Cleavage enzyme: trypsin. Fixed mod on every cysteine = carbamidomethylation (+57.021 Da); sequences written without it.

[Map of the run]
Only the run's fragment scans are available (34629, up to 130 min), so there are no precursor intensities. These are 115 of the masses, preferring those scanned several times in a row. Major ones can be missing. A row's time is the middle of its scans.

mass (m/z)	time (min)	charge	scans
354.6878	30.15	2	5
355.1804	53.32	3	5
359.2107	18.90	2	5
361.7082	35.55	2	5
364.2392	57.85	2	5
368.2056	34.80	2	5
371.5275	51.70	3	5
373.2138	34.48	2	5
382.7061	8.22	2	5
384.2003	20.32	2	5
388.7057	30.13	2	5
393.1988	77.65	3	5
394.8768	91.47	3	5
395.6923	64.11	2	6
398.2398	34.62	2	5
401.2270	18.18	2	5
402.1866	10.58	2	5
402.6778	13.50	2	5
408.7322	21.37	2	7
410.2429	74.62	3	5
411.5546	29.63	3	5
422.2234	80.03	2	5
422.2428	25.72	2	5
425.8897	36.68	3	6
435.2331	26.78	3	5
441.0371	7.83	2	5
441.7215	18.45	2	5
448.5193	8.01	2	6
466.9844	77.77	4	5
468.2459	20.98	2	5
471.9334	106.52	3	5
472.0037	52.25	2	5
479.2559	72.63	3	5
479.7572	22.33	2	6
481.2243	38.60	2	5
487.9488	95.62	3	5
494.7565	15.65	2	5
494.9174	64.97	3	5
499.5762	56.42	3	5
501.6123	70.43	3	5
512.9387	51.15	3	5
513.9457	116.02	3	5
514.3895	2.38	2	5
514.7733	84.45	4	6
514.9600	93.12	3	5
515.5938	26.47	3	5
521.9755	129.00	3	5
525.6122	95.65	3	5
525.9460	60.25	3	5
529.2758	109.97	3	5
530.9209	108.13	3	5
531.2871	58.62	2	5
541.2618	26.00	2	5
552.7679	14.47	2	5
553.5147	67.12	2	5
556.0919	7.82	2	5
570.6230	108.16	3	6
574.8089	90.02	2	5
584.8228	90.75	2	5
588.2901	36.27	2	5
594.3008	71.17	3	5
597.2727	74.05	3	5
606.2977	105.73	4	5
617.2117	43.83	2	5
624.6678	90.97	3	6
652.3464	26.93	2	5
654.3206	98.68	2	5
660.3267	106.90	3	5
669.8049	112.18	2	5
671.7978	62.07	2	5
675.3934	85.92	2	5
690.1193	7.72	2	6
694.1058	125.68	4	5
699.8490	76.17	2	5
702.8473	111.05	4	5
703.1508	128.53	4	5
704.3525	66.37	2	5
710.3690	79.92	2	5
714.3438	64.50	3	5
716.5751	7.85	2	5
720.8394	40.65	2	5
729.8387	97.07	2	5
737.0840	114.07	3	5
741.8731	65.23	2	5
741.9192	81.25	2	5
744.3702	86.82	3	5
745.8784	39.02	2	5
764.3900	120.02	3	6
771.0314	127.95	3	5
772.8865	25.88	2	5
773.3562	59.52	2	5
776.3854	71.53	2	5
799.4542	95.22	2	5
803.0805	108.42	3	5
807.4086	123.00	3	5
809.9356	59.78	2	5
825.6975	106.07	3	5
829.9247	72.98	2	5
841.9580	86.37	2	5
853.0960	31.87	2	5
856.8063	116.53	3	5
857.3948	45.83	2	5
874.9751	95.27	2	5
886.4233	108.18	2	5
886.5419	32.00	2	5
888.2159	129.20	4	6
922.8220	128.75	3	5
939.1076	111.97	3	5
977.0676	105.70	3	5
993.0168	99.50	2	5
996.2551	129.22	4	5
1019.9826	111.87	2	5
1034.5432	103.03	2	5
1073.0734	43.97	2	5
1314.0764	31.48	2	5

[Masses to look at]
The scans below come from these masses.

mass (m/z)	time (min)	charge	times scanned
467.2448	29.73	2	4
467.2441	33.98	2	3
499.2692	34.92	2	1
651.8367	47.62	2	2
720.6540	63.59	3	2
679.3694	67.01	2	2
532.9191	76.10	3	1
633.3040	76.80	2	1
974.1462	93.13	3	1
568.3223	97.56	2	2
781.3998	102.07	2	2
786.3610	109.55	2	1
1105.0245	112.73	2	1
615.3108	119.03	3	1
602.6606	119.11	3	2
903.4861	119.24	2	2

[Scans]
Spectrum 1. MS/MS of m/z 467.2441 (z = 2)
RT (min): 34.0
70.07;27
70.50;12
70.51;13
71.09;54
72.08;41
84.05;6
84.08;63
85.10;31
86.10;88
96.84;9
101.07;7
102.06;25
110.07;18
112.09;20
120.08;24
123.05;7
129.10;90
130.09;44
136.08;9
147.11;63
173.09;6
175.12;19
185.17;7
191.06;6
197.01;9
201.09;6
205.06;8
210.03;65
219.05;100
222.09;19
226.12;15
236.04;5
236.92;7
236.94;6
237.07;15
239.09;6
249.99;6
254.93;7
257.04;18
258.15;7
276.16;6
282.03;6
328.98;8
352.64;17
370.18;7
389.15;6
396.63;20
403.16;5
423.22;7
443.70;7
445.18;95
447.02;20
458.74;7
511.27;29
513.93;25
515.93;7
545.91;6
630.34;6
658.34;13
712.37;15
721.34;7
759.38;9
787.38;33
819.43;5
Sequence: RPQEFEK
Confidence: 0.85
Fragment matches:
- y1-H2O, 129.10
- y1, 147.11
- imm(K-NH3), 84.08
- y1-NH3, 130.09
- b6, 787.38
- b4, 511.27
- imm(P), 70.07
- imm(E), 102.06
- imm(F), 120.08
- imm(R-NH3), 112.09
- b5, 658.34
- y6-H2O, 759.38
- y3, 423.22
- y2-H2O, 258.15
- precursor-NH3^2, 458.74
- imm(Q), 101.07
- imm(E-H2O), 84.05
- y2, 276.16

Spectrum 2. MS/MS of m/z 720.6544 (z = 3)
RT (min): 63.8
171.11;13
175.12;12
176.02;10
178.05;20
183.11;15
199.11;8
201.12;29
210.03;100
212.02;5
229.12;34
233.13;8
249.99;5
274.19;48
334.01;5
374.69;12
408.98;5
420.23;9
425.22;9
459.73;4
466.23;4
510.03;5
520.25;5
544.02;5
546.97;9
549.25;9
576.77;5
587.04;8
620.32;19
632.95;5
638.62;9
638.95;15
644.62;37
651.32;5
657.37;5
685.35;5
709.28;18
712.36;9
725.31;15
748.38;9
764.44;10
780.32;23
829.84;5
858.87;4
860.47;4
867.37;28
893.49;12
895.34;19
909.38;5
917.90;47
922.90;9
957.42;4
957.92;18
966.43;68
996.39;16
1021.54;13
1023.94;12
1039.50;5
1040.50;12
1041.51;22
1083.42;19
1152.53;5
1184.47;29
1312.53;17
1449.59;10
Sequence: IDPTGNLHQTSTDACCDVR
Confidence: 0.99
Fragment matches:
- y17^2, 966.43
- y2, 274.19
- y16^2, 917.90
- y17^3, 644.62
- b2, 229.12
- y10, 1184.47
- a2, 201.12
- y15^2, 867.37
- y6, 780.32
- y7, 895.34
- internal-PTGNLH, 620.32
- y9, 1083.42
- y5, 709.28
- y17-NH3^2, 957.92
- y11, 1312.53
- y8, 996.39
- y12^2, 725.31
- internal-PT-CO, 171.11
- y1, 175.12
- y18^2, 1023.94
- y12, 1449.59
- y4, 549.25
- internal-PT, 199.11
- y16-NH3^2, 909.38
- y17-H2O^2, 957.42
- b5-H2O, 466.23

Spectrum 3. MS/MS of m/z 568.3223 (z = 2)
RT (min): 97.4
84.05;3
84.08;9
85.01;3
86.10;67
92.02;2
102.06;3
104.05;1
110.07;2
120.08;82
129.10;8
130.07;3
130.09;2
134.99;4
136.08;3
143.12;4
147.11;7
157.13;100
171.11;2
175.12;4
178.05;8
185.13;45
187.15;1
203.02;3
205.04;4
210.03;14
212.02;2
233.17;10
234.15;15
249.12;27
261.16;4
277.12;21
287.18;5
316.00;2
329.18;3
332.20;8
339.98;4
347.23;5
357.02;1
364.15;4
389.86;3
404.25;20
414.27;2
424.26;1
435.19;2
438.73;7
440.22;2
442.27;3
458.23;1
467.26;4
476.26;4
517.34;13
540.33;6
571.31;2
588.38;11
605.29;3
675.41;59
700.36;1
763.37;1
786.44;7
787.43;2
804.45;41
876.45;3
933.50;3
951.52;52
Sequence: ALFESALGLSK
Confidence: 0.99
Fragment matches:
- a2, 157.13
- imm(F), 120.08
- imm(L/I), 86.10
- y7, 675.41
- y9, 951.52
- b2, 185.13
- y8, 804.45
- internal-FE-CO, 249.12
- internal-FE, 277.12
- y4, 404.25
- y2, 234.15
- y5, 517.34
- y6, 588.38
- internal-LF-CO, 233.17
- imm(K-NH3), 84.08
- b3, 332.20
- y1-H2O, 129.10
- y8-H2O, 786.44
- y1, 147.11
- y3, 347.23
- y9^2, 476.26
- internal-FES, 364.15
- internal-LG-CO, 143.12
- internal-LF, 261.16
- y9-H2O^2, 467.26
- imm(E), 102.06
- internal-SALG, 329.18
- imm(E-H2O), 84.05
- internal-LG, 171.11
- internal-FESA, 435.19
- y1-NH3, 130.09

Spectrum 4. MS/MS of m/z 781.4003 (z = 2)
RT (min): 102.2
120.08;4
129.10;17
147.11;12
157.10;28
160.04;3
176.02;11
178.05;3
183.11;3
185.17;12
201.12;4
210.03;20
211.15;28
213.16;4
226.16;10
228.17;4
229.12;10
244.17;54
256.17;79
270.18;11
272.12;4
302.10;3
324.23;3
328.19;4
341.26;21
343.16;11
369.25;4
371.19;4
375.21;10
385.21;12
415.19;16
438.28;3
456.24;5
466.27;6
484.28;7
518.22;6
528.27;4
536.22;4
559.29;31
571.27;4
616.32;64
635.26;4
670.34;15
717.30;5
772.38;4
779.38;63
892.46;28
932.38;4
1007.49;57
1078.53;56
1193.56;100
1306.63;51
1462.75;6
Sequence: VGVLDADIYGPSMPK
Confidence: 0.99
Fragment matches:
- y11, 1193.56
- b3, 256.17
- y6, 616.32
- y7, 779.38
- y9, 1007.49
- y10, 1078.53
- y2, 244.17
- y12, 1306.63
- y5, 559.29
- y8, 892.46
- b2, 157.10
- a4, 341.26
- a2, 129.10
- internal-LDAD, 415.19
- b7, 670.34
- internal-VL-CO, 185.17
- y1, 147.11
- internal-GVLD, 385.21
- internal-GVL, 270.18
- y3, 375.21
- y2-H2O, 226.16
- internal-LD, 229.12
- b5, 484.28
- y14, 1462.75
- b5-H2O, 466.27
- internal-VL, 213.16
- internal-LD-CO, 201.12
- a3, 228.17
- internal-VLD, 328.19
- b4, 369.25
- internal-DAD, 302.10

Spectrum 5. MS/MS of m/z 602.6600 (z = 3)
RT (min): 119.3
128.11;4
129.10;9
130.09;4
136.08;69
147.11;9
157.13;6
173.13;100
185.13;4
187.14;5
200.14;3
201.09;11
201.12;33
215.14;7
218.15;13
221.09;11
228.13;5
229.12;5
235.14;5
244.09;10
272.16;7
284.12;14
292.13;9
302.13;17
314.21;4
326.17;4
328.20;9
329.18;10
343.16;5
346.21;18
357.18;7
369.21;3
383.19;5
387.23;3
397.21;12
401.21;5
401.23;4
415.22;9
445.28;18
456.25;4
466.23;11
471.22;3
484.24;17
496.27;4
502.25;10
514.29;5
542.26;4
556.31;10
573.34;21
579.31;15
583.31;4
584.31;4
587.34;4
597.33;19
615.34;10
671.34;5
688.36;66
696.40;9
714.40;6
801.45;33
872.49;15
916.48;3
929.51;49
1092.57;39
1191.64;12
Sequence: SIAETIVYGALDQVQAK
Confidence: 0.99
Fragment matches:
- a2, 173.13
- imm(Y), 136.08
- y6, 688.36
- y9, 929.51
- y10, 1092.57
- b2, 201.12
- y7, 801.45
- y5, 573.34
- b6-H2O, 597.33
- y3, 346.21
- y4, 445.28
- b5-H2O, 484.24
- internal-AET, 302.13
- y8, 872.49
- internal-AET-H2O, 284.12
- y2, 218.15
- y11, 1191.64
- internal-YG, 221.09
- internal-AE, 201.09
- y3-NH3, 329.18
- y5-NH3, 556.31
- internal-DQ, 244.09
- b6, 615.34
- b5, 502.25
- internal-YGA, 292.13
- y1, 147.11
- y1-H2O, 129.10
- b7-H2O, 696.40
- internal-IAET, 415.22
- y3-H2O, 328.20
- b3, 272.16
- internal-LDQ, 357.18
- internal-TI, 215.14
- internal-IA-CO, 157.13
- b7, 714.40
- internal-TI-CO, 187.14
- internal-LD, 229.12
- internal-DQV, 343.16
- b4, 401.21
- internal-QV, 228.13
- b4-H2O, 383.19
- y6-NH3, 671.34
- y7^2, 401.23
- internal-IA, 185.13
- y1-NH3, 130.09
- internal-LDQV, 456.25
- a6, 587.34
- internal-TIV, 314.21
- b9-H2O, 916.48
- y2-H2O, 200.14
- internal-DQVQ, 471.22

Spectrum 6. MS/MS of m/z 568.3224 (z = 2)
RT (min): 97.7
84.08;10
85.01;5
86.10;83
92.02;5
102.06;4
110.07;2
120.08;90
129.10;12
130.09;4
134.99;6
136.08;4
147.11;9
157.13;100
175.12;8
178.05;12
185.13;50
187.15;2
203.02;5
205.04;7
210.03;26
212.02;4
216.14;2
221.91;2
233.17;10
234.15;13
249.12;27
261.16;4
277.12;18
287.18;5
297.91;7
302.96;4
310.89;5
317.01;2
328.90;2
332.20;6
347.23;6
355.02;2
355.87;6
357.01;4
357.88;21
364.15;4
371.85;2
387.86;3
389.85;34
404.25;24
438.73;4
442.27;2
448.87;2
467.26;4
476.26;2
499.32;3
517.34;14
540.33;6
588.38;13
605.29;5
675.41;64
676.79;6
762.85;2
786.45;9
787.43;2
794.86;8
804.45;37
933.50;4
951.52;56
Same precursor as scan 3 and at about the same time. Recurring here: that scan's y3, y4, y5, y6, y7, y8, y9 and y9^2.
Sequence: ALFESALGLSK
Confidence: 0.99
Fragment matches:
- a2, 157.13
- imm(F), 120.08
- imm(L/I), 86.10
- y7, 675.41
- y9, 951.52
- b2, 185.13
- y8, 804.45
- internal-FE-CO, 249.12
- y4, 404.25
- internal-FE, 277.12
- y5, 517.34
- y2, 234.15
- y6, 588.38
- y1-H2O, 129.10
- internal-LF-CO, 233.17
- imm(K-NH3), 84.08
- y1, 147.11
- b3, 332.20
- y3, 347.23
- internal-LF, 261.16
- internal-FES, 364.15
- imm(E), 102.06
- y9-H2O^2, 467.26
- y1-NH3, 130.09
- y9-H2O, 933.50
- y5-H2O, 499.32
- y8-NH3, 787.43
- y9^2, 476.26
- y2-H2O, 216.14

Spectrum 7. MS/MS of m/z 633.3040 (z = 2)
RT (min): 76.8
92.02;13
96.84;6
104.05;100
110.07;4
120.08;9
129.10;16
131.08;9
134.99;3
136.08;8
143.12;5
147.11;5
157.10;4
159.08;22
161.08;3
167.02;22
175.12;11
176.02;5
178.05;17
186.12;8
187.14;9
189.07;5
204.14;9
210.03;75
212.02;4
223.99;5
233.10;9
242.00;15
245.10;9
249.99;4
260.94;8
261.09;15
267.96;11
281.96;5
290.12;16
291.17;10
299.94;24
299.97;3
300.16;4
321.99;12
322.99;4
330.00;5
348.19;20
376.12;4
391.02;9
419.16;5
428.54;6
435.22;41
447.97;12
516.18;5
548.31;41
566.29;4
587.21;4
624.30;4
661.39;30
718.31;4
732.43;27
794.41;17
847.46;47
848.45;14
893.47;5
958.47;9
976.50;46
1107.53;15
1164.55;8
Sequence: TGMEDAILSGSGK
Confidence: 0.99
Fragment matches:
- imm(M), 104.05
- y9, 847.46
- y10, 976.50
- y5, 435.22
- y6, 548.31
- y7, 661.39
- y8, 732.43
- b2, 159.08
- y4, 348.19
- b3, 290.12
- y1-H2O, 129.10
- y11, 1107.53
- internal-ME, 261.09
- y3, 291.17
- y2, 204.14
- a2, 131.08
- internal-ME-CO, 233.10
- y12, 1164.55
- y2-H2O, 186.12
- b5-H2O, 516.18
- y1, 147.11
- internal-GM, 189.07
- b4, 419.16
- internal-DAI, 300.16
- internal-MED, 376.12
- b7, 718.31
- b6-H2O, 587.21
- precursor-H2O^2, 624.30
- internal-GM-CO, 161.08

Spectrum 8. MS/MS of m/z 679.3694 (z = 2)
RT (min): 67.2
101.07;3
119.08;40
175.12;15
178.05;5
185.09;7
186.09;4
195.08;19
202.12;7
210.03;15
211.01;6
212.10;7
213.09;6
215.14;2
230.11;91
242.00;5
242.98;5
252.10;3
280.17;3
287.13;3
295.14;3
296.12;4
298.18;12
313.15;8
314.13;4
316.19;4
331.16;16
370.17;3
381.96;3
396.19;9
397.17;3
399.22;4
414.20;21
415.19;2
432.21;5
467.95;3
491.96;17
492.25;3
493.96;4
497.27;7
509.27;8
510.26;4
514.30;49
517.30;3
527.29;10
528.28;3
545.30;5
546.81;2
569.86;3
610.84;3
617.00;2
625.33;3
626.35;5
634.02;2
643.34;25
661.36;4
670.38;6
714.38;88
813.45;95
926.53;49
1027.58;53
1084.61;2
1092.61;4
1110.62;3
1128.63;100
Sequence: TQTTLVAEPLER
Confidence: 0.99
Fragment matches:
- y10, 1128.63
- y7, 813.45
- b2, 230.11
- y6, 714.38
- y9, 1027.58
- y4, 514.30
- y8, 926.53
- y5, 643.34
- b4-H2O, 414.20
- b3, 331.16
- y1, 175.12
- internal-TTL-H2O, 298.18
- b5-H2O, 527.29
- b3-H2O, 313.15
- y4-NH3, 497.27
- b2-H2O, 212.10
- a2, 202.12
- b2-NH3, 213.09
- b4, 432.21
- b6-H2O, 626.35
- b5, 545.30
- internal-TTL, 316.19
- b3-NH3, 314.13
- a5, 517.30
- y2-NH3, 287.13
- imm(Q), 101.07
- y10-H2O, 1110.62
- y5-H2O, 625.33
- internal-TL, 215.14

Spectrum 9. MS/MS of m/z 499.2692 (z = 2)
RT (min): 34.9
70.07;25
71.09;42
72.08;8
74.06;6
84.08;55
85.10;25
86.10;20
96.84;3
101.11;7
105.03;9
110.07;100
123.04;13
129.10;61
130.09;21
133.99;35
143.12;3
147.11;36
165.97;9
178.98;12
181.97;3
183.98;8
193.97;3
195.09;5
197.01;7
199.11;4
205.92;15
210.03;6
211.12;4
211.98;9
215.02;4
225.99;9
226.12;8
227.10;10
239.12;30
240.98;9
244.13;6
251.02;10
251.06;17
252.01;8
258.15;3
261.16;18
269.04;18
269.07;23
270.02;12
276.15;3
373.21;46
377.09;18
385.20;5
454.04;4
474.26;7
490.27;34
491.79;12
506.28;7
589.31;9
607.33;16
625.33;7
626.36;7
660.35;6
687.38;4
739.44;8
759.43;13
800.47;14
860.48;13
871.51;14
Sequence: HTVSVTPEK
Confidence: 0.99
Fragment matches:
- imm(H), 110.07
- y1-H2O, 129.10
- imm(K-NH3), 84.08
- y3, 373.21
- y1, 147.11
- precursor-H2O^2, 490.27
- b2, 239.12
- imm(P), 70.07
- y1-NH3, 130.09
- b6-H2O, 607.33
- y8, 860.48
- y7, 759.43
- imm(V), 72.08
- y4, 474.26
- b5-H2O, 506.28
- imm(K), 101.11
- b6, 625.33
- imm(T), 74.06
- a2, 211.12
- y2-H2O, 258.15
- y2, 276.15

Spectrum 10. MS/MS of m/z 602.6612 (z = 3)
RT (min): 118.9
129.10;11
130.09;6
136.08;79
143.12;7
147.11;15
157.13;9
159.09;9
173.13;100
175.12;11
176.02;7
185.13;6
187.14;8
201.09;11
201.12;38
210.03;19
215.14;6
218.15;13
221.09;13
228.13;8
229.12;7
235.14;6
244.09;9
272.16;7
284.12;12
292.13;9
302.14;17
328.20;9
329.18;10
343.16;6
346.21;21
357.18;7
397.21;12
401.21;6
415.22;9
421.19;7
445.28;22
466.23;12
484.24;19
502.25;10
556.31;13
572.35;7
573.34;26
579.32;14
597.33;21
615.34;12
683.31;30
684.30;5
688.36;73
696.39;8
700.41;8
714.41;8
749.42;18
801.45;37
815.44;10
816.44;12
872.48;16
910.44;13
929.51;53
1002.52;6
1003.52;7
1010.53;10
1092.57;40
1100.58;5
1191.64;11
The same precursor as scan 5 and at about the same time. The peaks in common include that scan's y4, y5, y6, y7, y8, y9, y10 and y11.
Sequence: SIAETIVYGALDQVQAK
Confidence: 0.99
Fragment matches:
- a2, 173.13
- imm(Y), 136.08
- y6, 688.36
- y9, 929.51
- y10, 1092.57
- b2, 201.12
- y7, 801.45
- y5, 573.34
- y4, 445.28
- b6-H2O, 597.33
- y3, 346.21
- b5-H2O, 484.24
- internal-AET, 302.14
- y8, 872.48
- y1, 147.11
- y2, 218.15
- internal-YG, 221.09
- y5-NH3, 556.31
- b6, 615.34
- y11, 1191.64
- internal-AE, 201.09
- y1-H2O, 129.10
- y3-NH3, 329.18
- b5, 502.25
- internal-IA-CO, 157.13
- internal-DQ, 244.09
- y3-H2O, 328.20
- internal-YGA, 292.13
- internal-IAET, 415.22
- b7, 714.41
- internal-TI-CO, 187.14
- internal-QV, 228.13
- b7-H2O, 696.39
- b3, 272.16
- internal-LDQ, 357.18
- internal-LD, 229.12
- internal-IA, 185.13
- y1-NH3, 130.09
- internal-TI, 215.14
- b4, 401.21
- internal-DQV, 343.16
Apparently also in the isolation window: ICFLAVPWDQGQIVR (3+), giving y1 175.12, b3 421.19, y5 572.35, y6 700.41, y7 815.44

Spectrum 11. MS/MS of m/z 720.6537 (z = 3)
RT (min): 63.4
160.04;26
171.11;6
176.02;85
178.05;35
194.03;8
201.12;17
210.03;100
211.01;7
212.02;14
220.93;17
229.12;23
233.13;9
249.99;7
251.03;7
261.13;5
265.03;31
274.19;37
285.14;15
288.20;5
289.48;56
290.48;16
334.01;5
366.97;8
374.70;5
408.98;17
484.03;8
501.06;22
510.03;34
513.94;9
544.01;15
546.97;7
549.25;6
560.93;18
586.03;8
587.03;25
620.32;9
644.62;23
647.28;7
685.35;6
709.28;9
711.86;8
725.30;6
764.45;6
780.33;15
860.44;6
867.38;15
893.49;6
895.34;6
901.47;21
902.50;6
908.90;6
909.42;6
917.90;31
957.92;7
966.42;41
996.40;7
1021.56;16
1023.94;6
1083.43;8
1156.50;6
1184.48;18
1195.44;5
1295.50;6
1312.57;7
Same precursor as scan 2 and at about the same time. The peaks in common include that scan's y9, y10, y12^2, y15^2, y16^2, y17^2, y17^3 and y18^2.
Sequence: IDPTGNLHQTSTDACCDVR
Confidence: 0.99
Fragment matches:
- y17^2, 966.42
- y2, 274.19
- y16^2, 917.90
- y17^3, 644.62
- b2, 229.12
- y10, 1184.48
- a2, 201.12
- y15^2, 867.38
- y6, 780.33
- y5, 709.28
- internal-PTGNLH, 620.32
- y9, 1083.43
- y17-NH3^2, 957.92
- y8, 996.40
- y7, 895.34
- y18^2, 1023.94
- y12^2, 725.30
- y11-NH3, 1295.50
- y16-H2O^2, 908.90
- y4, 549.25

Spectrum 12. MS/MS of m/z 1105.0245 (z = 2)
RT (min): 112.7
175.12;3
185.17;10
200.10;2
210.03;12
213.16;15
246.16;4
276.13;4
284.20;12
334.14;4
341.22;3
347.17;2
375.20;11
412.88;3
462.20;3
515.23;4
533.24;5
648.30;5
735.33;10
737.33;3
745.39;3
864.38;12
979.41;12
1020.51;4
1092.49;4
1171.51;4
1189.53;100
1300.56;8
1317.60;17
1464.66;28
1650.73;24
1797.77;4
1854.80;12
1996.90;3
Sequence: LVAAGFGEFQPLDESGTDEAR
Confidence: 0.99
Fragment matches:
- y11, 1189.53
- y13, 1464.66
- y15, 1650.73
- y12, 1317.60
- b2, 213.16
- y17, 1854.80
- y8, 864.38
- y9, 979.41
- b3, 284.20
- y3, 375.20
- a2, 185.17
- y7, 735.33
- y12-NH3, 1300.56
- y6, 648.30
- internal-FQ, 276.13
- b10, 1020.51
- internal-FGE, 334.14
- y2, 246.16
- y10, 1092.49
- y11-H2O, 1171.51
- y16, 1797.77
- y19, 1996.90
- y1, 175.12
- internal-GEFQ, 462.20
- b8, 745.39
- internal-AAGF, 347.17
- internal-AAG, 200.10

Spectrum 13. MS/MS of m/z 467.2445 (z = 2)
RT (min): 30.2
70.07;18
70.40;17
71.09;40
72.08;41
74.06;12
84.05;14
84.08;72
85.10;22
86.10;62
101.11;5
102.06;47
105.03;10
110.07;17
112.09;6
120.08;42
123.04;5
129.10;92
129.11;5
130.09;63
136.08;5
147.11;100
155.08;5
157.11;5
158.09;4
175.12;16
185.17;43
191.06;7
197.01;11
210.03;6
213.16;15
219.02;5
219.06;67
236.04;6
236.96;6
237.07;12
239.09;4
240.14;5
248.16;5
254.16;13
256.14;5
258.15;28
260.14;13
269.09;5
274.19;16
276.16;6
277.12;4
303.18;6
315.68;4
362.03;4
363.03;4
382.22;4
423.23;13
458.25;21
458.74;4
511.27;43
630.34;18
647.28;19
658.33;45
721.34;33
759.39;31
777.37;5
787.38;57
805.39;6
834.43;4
The same precursor as scan 1, but 4 min earlier. Recurring here: scan 1's b4, b5, b6, y1, y2 and y3.
Sequence: RPQEFEK
Confidence: 0.99
Fragment matches:
- y1, 147.11
- y1-H2O, 129.10
- imm(K-NH3), 84.08
- y1-NH3, 130.09
- b6, 787.38
- imm(E), 102.06
- b5, 658.33
- b4, 511.27
- imm(F), 120.08
- a6, 759.39
- y2-H2O, 258.15
- imm(P), 70.07
- a5, 630.34
- imm(E-H2O), 84.05
- b2, 254.16
- y3, 423.23
- y2, 276.16
- imm(R-NH3), 112.09
- b4^2, 256.14
- a1, 129.11
- imm(K), 101.11
- b3, 382.22

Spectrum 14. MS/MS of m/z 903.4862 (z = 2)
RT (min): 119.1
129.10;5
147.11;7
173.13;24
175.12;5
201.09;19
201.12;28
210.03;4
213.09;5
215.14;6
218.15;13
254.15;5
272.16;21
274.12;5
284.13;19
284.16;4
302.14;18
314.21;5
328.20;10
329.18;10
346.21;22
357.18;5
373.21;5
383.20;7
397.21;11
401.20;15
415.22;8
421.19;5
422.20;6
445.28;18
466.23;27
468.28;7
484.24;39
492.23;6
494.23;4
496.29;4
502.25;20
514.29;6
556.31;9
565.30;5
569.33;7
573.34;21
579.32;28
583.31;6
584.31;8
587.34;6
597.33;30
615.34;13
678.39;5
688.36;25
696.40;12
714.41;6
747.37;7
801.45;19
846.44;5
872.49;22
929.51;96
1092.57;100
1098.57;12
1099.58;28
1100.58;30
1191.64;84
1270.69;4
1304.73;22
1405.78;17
The same neutral mass as scan 5, at another charge and at about the same time. Shared peaks include scan 5's y4, y5, y6, y7, y8, y9, y10 and y11.
Sequence: SIAETIVYGALDQVQAK
Confidence: 0.99
Fragment matches:
- y10, 1092.57
- y9, 929.51
- y11, 1191.64
- b5-H2O, 484.24
- b6-H2O, 597.33
- b2, 201.12
- y6, 688.36
- a2, 173.13
- y12, 1304.73
- y8, 872.49
- y3, 346.21
- y5, 573.34
- b3, 272.16
- b5, 502.25
- y7, 801.45
- internal-AE, 201.09
- internal-AET, 302.14
- y4, 445.28
- y13, 1405.78
- b4, 401.20
- y2, 218.15
- b6, 615.34
- b7-H2O, 696.40
- y3-H2O, 328.20
- y3-NH3, 329.18
- y5-NH3, 556.31
- internal-IAET, 415.22
- b4-H2O, 383.20
- y1, 147.11
- internal-TI, 215.14
- b7, 714.41
- a6, 587.34
- a4, 373.21
- y1-H2O, 129.10
- internal-LDQ, 357.18
- b3-H2O, 254.15

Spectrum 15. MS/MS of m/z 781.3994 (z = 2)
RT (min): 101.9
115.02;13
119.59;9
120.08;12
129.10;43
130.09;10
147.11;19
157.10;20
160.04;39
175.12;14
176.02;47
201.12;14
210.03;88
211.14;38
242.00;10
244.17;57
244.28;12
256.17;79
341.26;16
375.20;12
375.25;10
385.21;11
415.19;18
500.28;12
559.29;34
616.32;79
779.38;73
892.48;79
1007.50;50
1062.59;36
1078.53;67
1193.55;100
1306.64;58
The same precursor as scan 4 and at about the same time. The peaks in common include scan 4's y3, y5, y6, y7, y9, y10, y11 and y12.
Sequence: VGVLDADIYGPSMPK
Confidence: 0.99
Fragment matches:
- y11, 1193.55
- y6, 616.32
- b3, 256.17
- y7, 779.38
- y10, 1078.53
- y12, 1306.64
- y2, 244.17
- y9, 1007.50
- a2, 129.10
- y5, 559.29
- b2, 157.10
- y1, 147.11
- internal-LDAD, 415.19
- y3, 375.20
- internal-GVLD, 385.21
- y1-NH3, 130.09

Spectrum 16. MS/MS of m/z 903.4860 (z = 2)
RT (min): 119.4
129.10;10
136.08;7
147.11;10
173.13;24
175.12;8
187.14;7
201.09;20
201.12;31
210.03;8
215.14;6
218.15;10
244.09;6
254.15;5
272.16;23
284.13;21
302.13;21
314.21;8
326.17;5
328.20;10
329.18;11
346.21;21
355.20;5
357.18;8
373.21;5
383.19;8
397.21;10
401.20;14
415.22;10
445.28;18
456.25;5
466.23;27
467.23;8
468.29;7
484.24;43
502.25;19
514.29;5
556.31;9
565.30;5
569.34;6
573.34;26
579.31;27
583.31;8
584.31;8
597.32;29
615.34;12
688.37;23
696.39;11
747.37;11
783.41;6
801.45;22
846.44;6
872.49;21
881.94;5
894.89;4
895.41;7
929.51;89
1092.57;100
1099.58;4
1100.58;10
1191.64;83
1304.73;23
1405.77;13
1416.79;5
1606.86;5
The same precursor as scan 14 and at about the same time. The peaks in common include scan 14's y6, y7, y8, y9, y10, y11, y12 and y13.
Sequence: SIAETIVYGALDQVQAK
Confidence: 0.99
Fragment matches:
- y10, 1092.57
- y9, 929.51
- y11, 1191.64
- b5-H2O, 484.24
- b2, 201.12
- b6-H2O, 597.32
- y5, 573.34
- a2, 173.13
- b3, 272.16
- y12, 1304.73
- y6, 688.37
- y7, 801.45
- y3, 346.21
- internal-AET-H2O, 284.13
- y8, 872.49
- internal-AET, 302.13
- internal-AE, 201.09
- b5, 502.25
- y4, 445.28
- b4, 401.20
- y13, 1405.77
- b6, 615.34
- b7-H2O, 696.39
- y3-NH3, 329.18
- internal-IAET, 415.22
- y1, 147.11
- y1-H2O, 129.10
- y3-H2O, 328.20
- y2, 218.15
- y5-NH3, 556.31
- internal-TIV, 314.21
- internal-LDQ, 357.18
- b4-H2O, 383.19
- imm(Y), 136.08
- internal-TI-CO, 187.14
- internal-TI, 215.14
- internal-DQ, 244.09
- b3-H2O, 254.15
- a4, 373.21
- y9-H2O^2, 456.25

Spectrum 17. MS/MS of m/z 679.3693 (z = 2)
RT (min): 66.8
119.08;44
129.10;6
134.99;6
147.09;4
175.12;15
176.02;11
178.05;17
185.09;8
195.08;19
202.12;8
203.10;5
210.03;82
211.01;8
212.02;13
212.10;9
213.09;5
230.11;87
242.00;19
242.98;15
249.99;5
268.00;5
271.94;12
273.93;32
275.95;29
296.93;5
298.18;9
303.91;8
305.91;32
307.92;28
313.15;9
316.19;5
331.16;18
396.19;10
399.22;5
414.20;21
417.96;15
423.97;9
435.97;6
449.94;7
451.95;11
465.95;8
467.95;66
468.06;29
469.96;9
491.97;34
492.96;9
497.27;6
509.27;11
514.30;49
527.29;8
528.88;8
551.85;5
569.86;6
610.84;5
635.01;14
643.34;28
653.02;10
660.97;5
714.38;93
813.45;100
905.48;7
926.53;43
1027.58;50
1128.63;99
Same precursor as scan 8 and at about the same time. The peaks in common include that scan's y1, y4, y5, y6, y7, y8, y9 and y10.
Sequence: TQTTLVAEPLER
Confidence: 0.99
Fragment matches:
- y7, 813.45
- y10, 1128.63
- y6, 714.38
- b2, 230.11
- y9, 1027.58
- y4, 514.30
- y8, 926.53
- y5, 643.34
- b4-H2O, 414.20
- b3, 331.16
- y1, 175.12
- b3-H2O, 313.15
- internal-TTL-H2O, 298.18
- b2-H2O, 212.10
- b5-H2O, 527.29
- internal-TT-H2O, 185.09
- a2, 202.12
- y4-NH3, 497.27
- b2-NH3, 213.09
- internal-TT, 203.10
- internal-TTL, 316.19

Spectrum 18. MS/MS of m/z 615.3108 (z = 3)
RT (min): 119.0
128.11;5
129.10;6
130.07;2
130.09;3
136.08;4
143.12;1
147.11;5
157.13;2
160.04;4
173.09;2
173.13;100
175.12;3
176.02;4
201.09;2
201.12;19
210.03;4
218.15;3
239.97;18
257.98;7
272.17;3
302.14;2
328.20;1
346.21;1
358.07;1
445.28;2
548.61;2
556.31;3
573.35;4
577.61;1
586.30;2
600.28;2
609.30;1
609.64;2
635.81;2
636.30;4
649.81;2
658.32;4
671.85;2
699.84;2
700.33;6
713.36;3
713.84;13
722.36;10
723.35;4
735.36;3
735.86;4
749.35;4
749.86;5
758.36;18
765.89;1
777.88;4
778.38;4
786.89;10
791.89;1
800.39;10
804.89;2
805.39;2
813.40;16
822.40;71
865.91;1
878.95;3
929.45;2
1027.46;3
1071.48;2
Relative to scan 10, this peptide measures about 37.95 Da heavier. Recurring here: scan 10's b2, b3, y1, y2, y3, y4 and y5.
Sequence: SIAETIVYGALDQVQAK with a potassium ion in place of a proton (+37.956 Da); the site is not settled
Confidence: 0.90
Fragment matches:
- a2, 173.13
- y15^2, 822.40
- b2, 201.12
- y15-H2O^2, 813.40
- y13^2, 722.36
- y14^2, 786.89
- y1-H2O, 129.10
- y1, 147.11
- y5, 573.35
- imm(Y), 136.08
- y14-NH3^2, 778.38
- y14-H2O^2, 777.88
- y5-NH3, 556.31
- b3, 272.17
- y13-H2O^2, 713.36
- y1-NH3, 130.09
- y2, 218.15
- y16^2, 878.95
- y12^2, 671.85
- y16^3, 586.30
- precursor-NH3^3, 609.64
- internal-AE, 201.09
- y4, 445.28
- y15^3, 548.61
- internal-AET, 302.14
- y3-H2O, 328.20
- y3, 346.21

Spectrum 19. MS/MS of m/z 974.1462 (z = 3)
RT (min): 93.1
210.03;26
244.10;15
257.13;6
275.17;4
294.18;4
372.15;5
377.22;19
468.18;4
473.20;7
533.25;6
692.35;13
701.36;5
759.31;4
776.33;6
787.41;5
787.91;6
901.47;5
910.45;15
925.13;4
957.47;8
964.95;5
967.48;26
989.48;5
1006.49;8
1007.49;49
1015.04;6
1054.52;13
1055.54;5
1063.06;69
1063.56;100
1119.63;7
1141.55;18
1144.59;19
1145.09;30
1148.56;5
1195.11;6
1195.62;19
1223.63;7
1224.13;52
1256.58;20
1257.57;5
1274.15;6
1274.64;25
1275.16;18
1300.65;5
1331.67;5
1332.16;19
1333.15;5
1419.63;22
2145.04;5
Sequence: GAQDTGTYPNLN[Deamidated]IRPTAAAPQFTEEQK with an M+1 precursor
Confidence: 0.65
Lower-ranked matches: GAQDTGTYPN[Deamidated]LNIRPTAAAPQFTEEQK with an M+1 precursor (0.20); GAQDTGTYPNLNIRPTAAAPQFTEEQK with an M+2 precursor (0.05)
Fragment matches (first sequence):
- y19^2, 1063.56
- y22^2, 1224.13
- y8 isotope, 1007.49
- y20^2, 1145.09
- y23^2, 1274.64
- y21^2, 1195.62
- y24^2, 1332.16
- internal-QD, 244.10
- y19-H2O^2, 1054.52
- b19^2, 957.47
- y8, 1006.49
- b5, 473.20
- y18^2, 1015.04
- b8-H2O, 776.33
- y14^2 isotope, 787.91
- b3, 257.13
- y4, 533.25
- y14^2, 787.41
- y16^2, 901.47
- y10, 1148.56
- y8-NH3, 989.48
- b4, 372.15
- y2, 275.17

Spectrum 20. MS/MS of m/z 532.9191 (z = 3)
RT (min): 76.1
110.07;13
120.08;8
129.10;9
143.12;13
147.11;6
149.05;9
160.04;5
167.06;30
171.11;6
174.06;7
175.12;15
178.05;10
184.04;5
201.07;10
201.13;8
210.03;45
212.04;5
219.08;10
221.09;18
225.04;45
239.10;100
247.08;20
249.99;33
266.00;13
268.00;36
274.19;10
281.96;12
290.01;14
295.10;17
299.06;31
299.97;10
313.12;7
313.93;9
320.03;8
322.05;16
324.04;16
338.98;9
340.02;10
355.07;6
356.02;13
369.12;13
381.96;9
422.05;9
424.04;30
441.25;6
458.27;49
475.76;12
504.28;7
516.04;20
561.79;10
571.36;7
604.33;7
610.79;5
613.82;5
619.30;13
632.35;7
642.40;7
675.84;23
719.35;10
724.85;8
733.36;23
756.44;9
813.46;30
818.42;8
Sequence: MDLDDGHGNALPSVR
Confidence: 0.99
Fragment matches:
- y4, 458.27
- y8, 813.46
- y14^2, 733.36
- y13^2, 675.84
- b2, 247.08
- y1, 175.12
- imm(H), 110.07
- y12^2, 619.30
- y9^2, 475.76
- y2, 274.19
- a2, 219.08
- y11^2, 561.79
- y7, 756.44
- y14-NH3^2, 724.85
- y6, 642.40
- y10^2, 504.28
- y5, 571.36
- y4-NH3, 441.25
- y12-NH3^2, 610.79

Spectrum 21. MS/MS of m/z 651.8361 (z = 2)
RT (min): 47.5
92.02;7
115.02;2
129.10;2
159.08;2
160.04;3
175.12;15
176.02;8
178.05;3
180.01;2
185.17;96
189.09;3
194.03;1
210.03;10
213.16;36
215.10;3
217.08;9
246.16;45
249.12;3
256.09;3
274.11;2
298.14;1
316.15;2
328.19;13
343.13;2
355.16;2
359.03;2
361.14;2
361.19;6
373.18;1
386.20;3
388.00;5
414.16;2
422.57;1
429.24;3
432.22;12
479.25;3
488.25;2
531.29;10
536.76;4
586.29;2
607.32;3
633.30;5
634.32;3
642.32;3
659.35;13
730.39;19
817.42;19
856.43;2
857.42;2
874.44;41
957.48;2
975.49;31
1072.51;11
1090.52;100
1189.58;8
Sequence: IVDTGSAQVADAR
Confidence: 0.99
Fragment matches:
- y11, 1090.52
- a2, 185.17
- y2, 246.16
- y9, 874.44
- b2, 213.16
- y10, 975.49
- y8, 817.42
- y7, 730.39
- y1, 175.12
- y6, 659.35
- b3, 328.19
- y4, 432.22
- y11-H2O, 1072.51
- y5, 531.29
- internal-DT, 217.08
- y12, 1189.58
- y3, 361.19
- y11-H2O^2, 536.76
- y6-NH3, 642.32
- internal-DTG-H2O, 256.09
- internal-DT-CO, 189.09
- b4, 429.24
- y10-H2O^2, 479.25
- internal-VD, 215.10
- internal-SAQV, 386.20
- y10^2, 488.25
- internal-VDT, 316.15
- internal-DTG, 274.11
- y10-H2O, 957.48
- y12-H2O^2, 586.29
- y9-H2O, 856.43
- internal-DTGS, 361.14
- internal-TG, 159.08
- y9-NH3, 857.42
- internal-VDT-H2O, 298.14
- internal-VDTG, 373.18

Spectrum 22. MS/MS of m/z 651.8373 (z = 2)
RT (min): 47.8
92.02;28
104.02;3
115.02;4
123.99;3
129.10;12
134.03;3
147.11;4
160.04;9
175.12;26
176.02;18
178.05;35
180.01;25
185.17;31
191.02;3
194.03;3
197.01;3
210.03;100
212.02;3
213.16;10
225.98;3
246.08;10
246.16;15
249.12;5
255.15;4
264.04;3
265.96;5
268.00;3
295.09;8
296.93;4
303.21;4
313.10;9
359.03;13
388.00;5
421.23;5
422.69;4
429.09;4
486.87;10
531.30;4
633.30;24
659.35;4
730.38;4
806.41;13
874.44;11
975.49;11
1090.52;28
The same precursor as scan 21 and at about the same time. Shared peaks include that scan's y1, y2, y5, y6, y7, y9, y10 and y11.
Sequence: IVDTGSAQVADAR
Confidence: 0.99
Fragment matches:
- a2, 185.17
- y11, 1090.52
- y1, 175.12
- y2, 246.16
- y9, 874.44
- y10, 975.49
- b2, 213.16
- y7, 730.38
- y6, 659.35
- y5, 531.30

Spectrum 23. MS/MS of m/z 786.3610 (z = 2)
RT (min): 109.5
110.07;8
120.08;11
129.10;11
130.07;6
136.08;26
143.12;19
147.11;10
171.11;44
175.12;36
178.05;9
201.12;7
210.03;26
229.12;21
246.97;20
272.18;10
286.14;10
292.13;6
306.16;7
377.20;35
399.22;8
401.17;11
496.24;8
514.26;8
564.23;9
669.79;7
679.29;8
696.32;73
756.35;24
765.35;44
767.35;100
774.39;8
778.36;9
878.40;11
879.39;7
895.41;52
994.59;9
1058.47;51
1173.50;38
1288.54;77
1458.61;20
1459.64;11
Sequence: IGIDDYQAGFDAMR
Confidence: 0.99
Fragment matches:
- y7, 767.35
- y11, 1288.54
- y6, 696.32
- y8, 895.41
- y9, 1058.47
- b2, 171.11
- y10, 1173.50
- y1, 175.12
- y3, 377.20
- imm(Y), 136.08
- internal-ID, 229.12
- y13, 1458.61
- a2, 143.12
- internal-GIDD, 401.17
- imm(F), 120.08
- y8-NH3, 878.40
- internal-GID, 286.14
- b4, 399.22
- b5-H2O, 496.24
- y6-NH3, 679.29
- b5, 514.26
- y2, 306.16
- internal-ID-CO, 201.12
- internal-YQ, 292.13

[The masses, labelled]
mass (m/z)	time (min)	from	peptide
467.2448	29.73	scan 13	RPQEFEK
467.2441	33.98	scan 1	RPQEFEK
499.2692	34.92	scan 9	HTVSVTPEK
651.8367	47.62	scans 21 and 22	IVDTGSAQVADAR
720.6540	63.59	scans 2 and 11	IDPTGNLHQTSTDACCDVR
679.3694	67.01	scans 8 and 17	TQTTLVAEPLER
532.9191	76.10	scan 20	MDLDDGHGNALPSVR
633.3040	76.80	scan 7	TGMEDAILSGSGK
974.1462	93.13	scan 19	GAQDTGTYPNLN[Deamidated]IRPTAAAPQFTEEQK with an M+1 precursor (uncertain)
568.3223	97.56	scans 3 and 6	ALFESALGLSK
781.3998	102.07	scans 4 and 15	VGVLDADIYGPSMPK
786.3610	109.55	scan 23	IGIDDYQAGFDAMR
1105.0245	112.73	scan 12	LVAAGFGEFQPLDESGTDEAR
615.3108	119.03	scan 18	SIAETIVYGALDQVQAK + a potassium ion in place of a proton (+37.956 Da) (site open)
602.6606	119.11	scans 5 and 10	SIAETIVYGALDQVQAK
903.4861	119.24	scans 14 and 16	SIAETIVYGALDQVQAK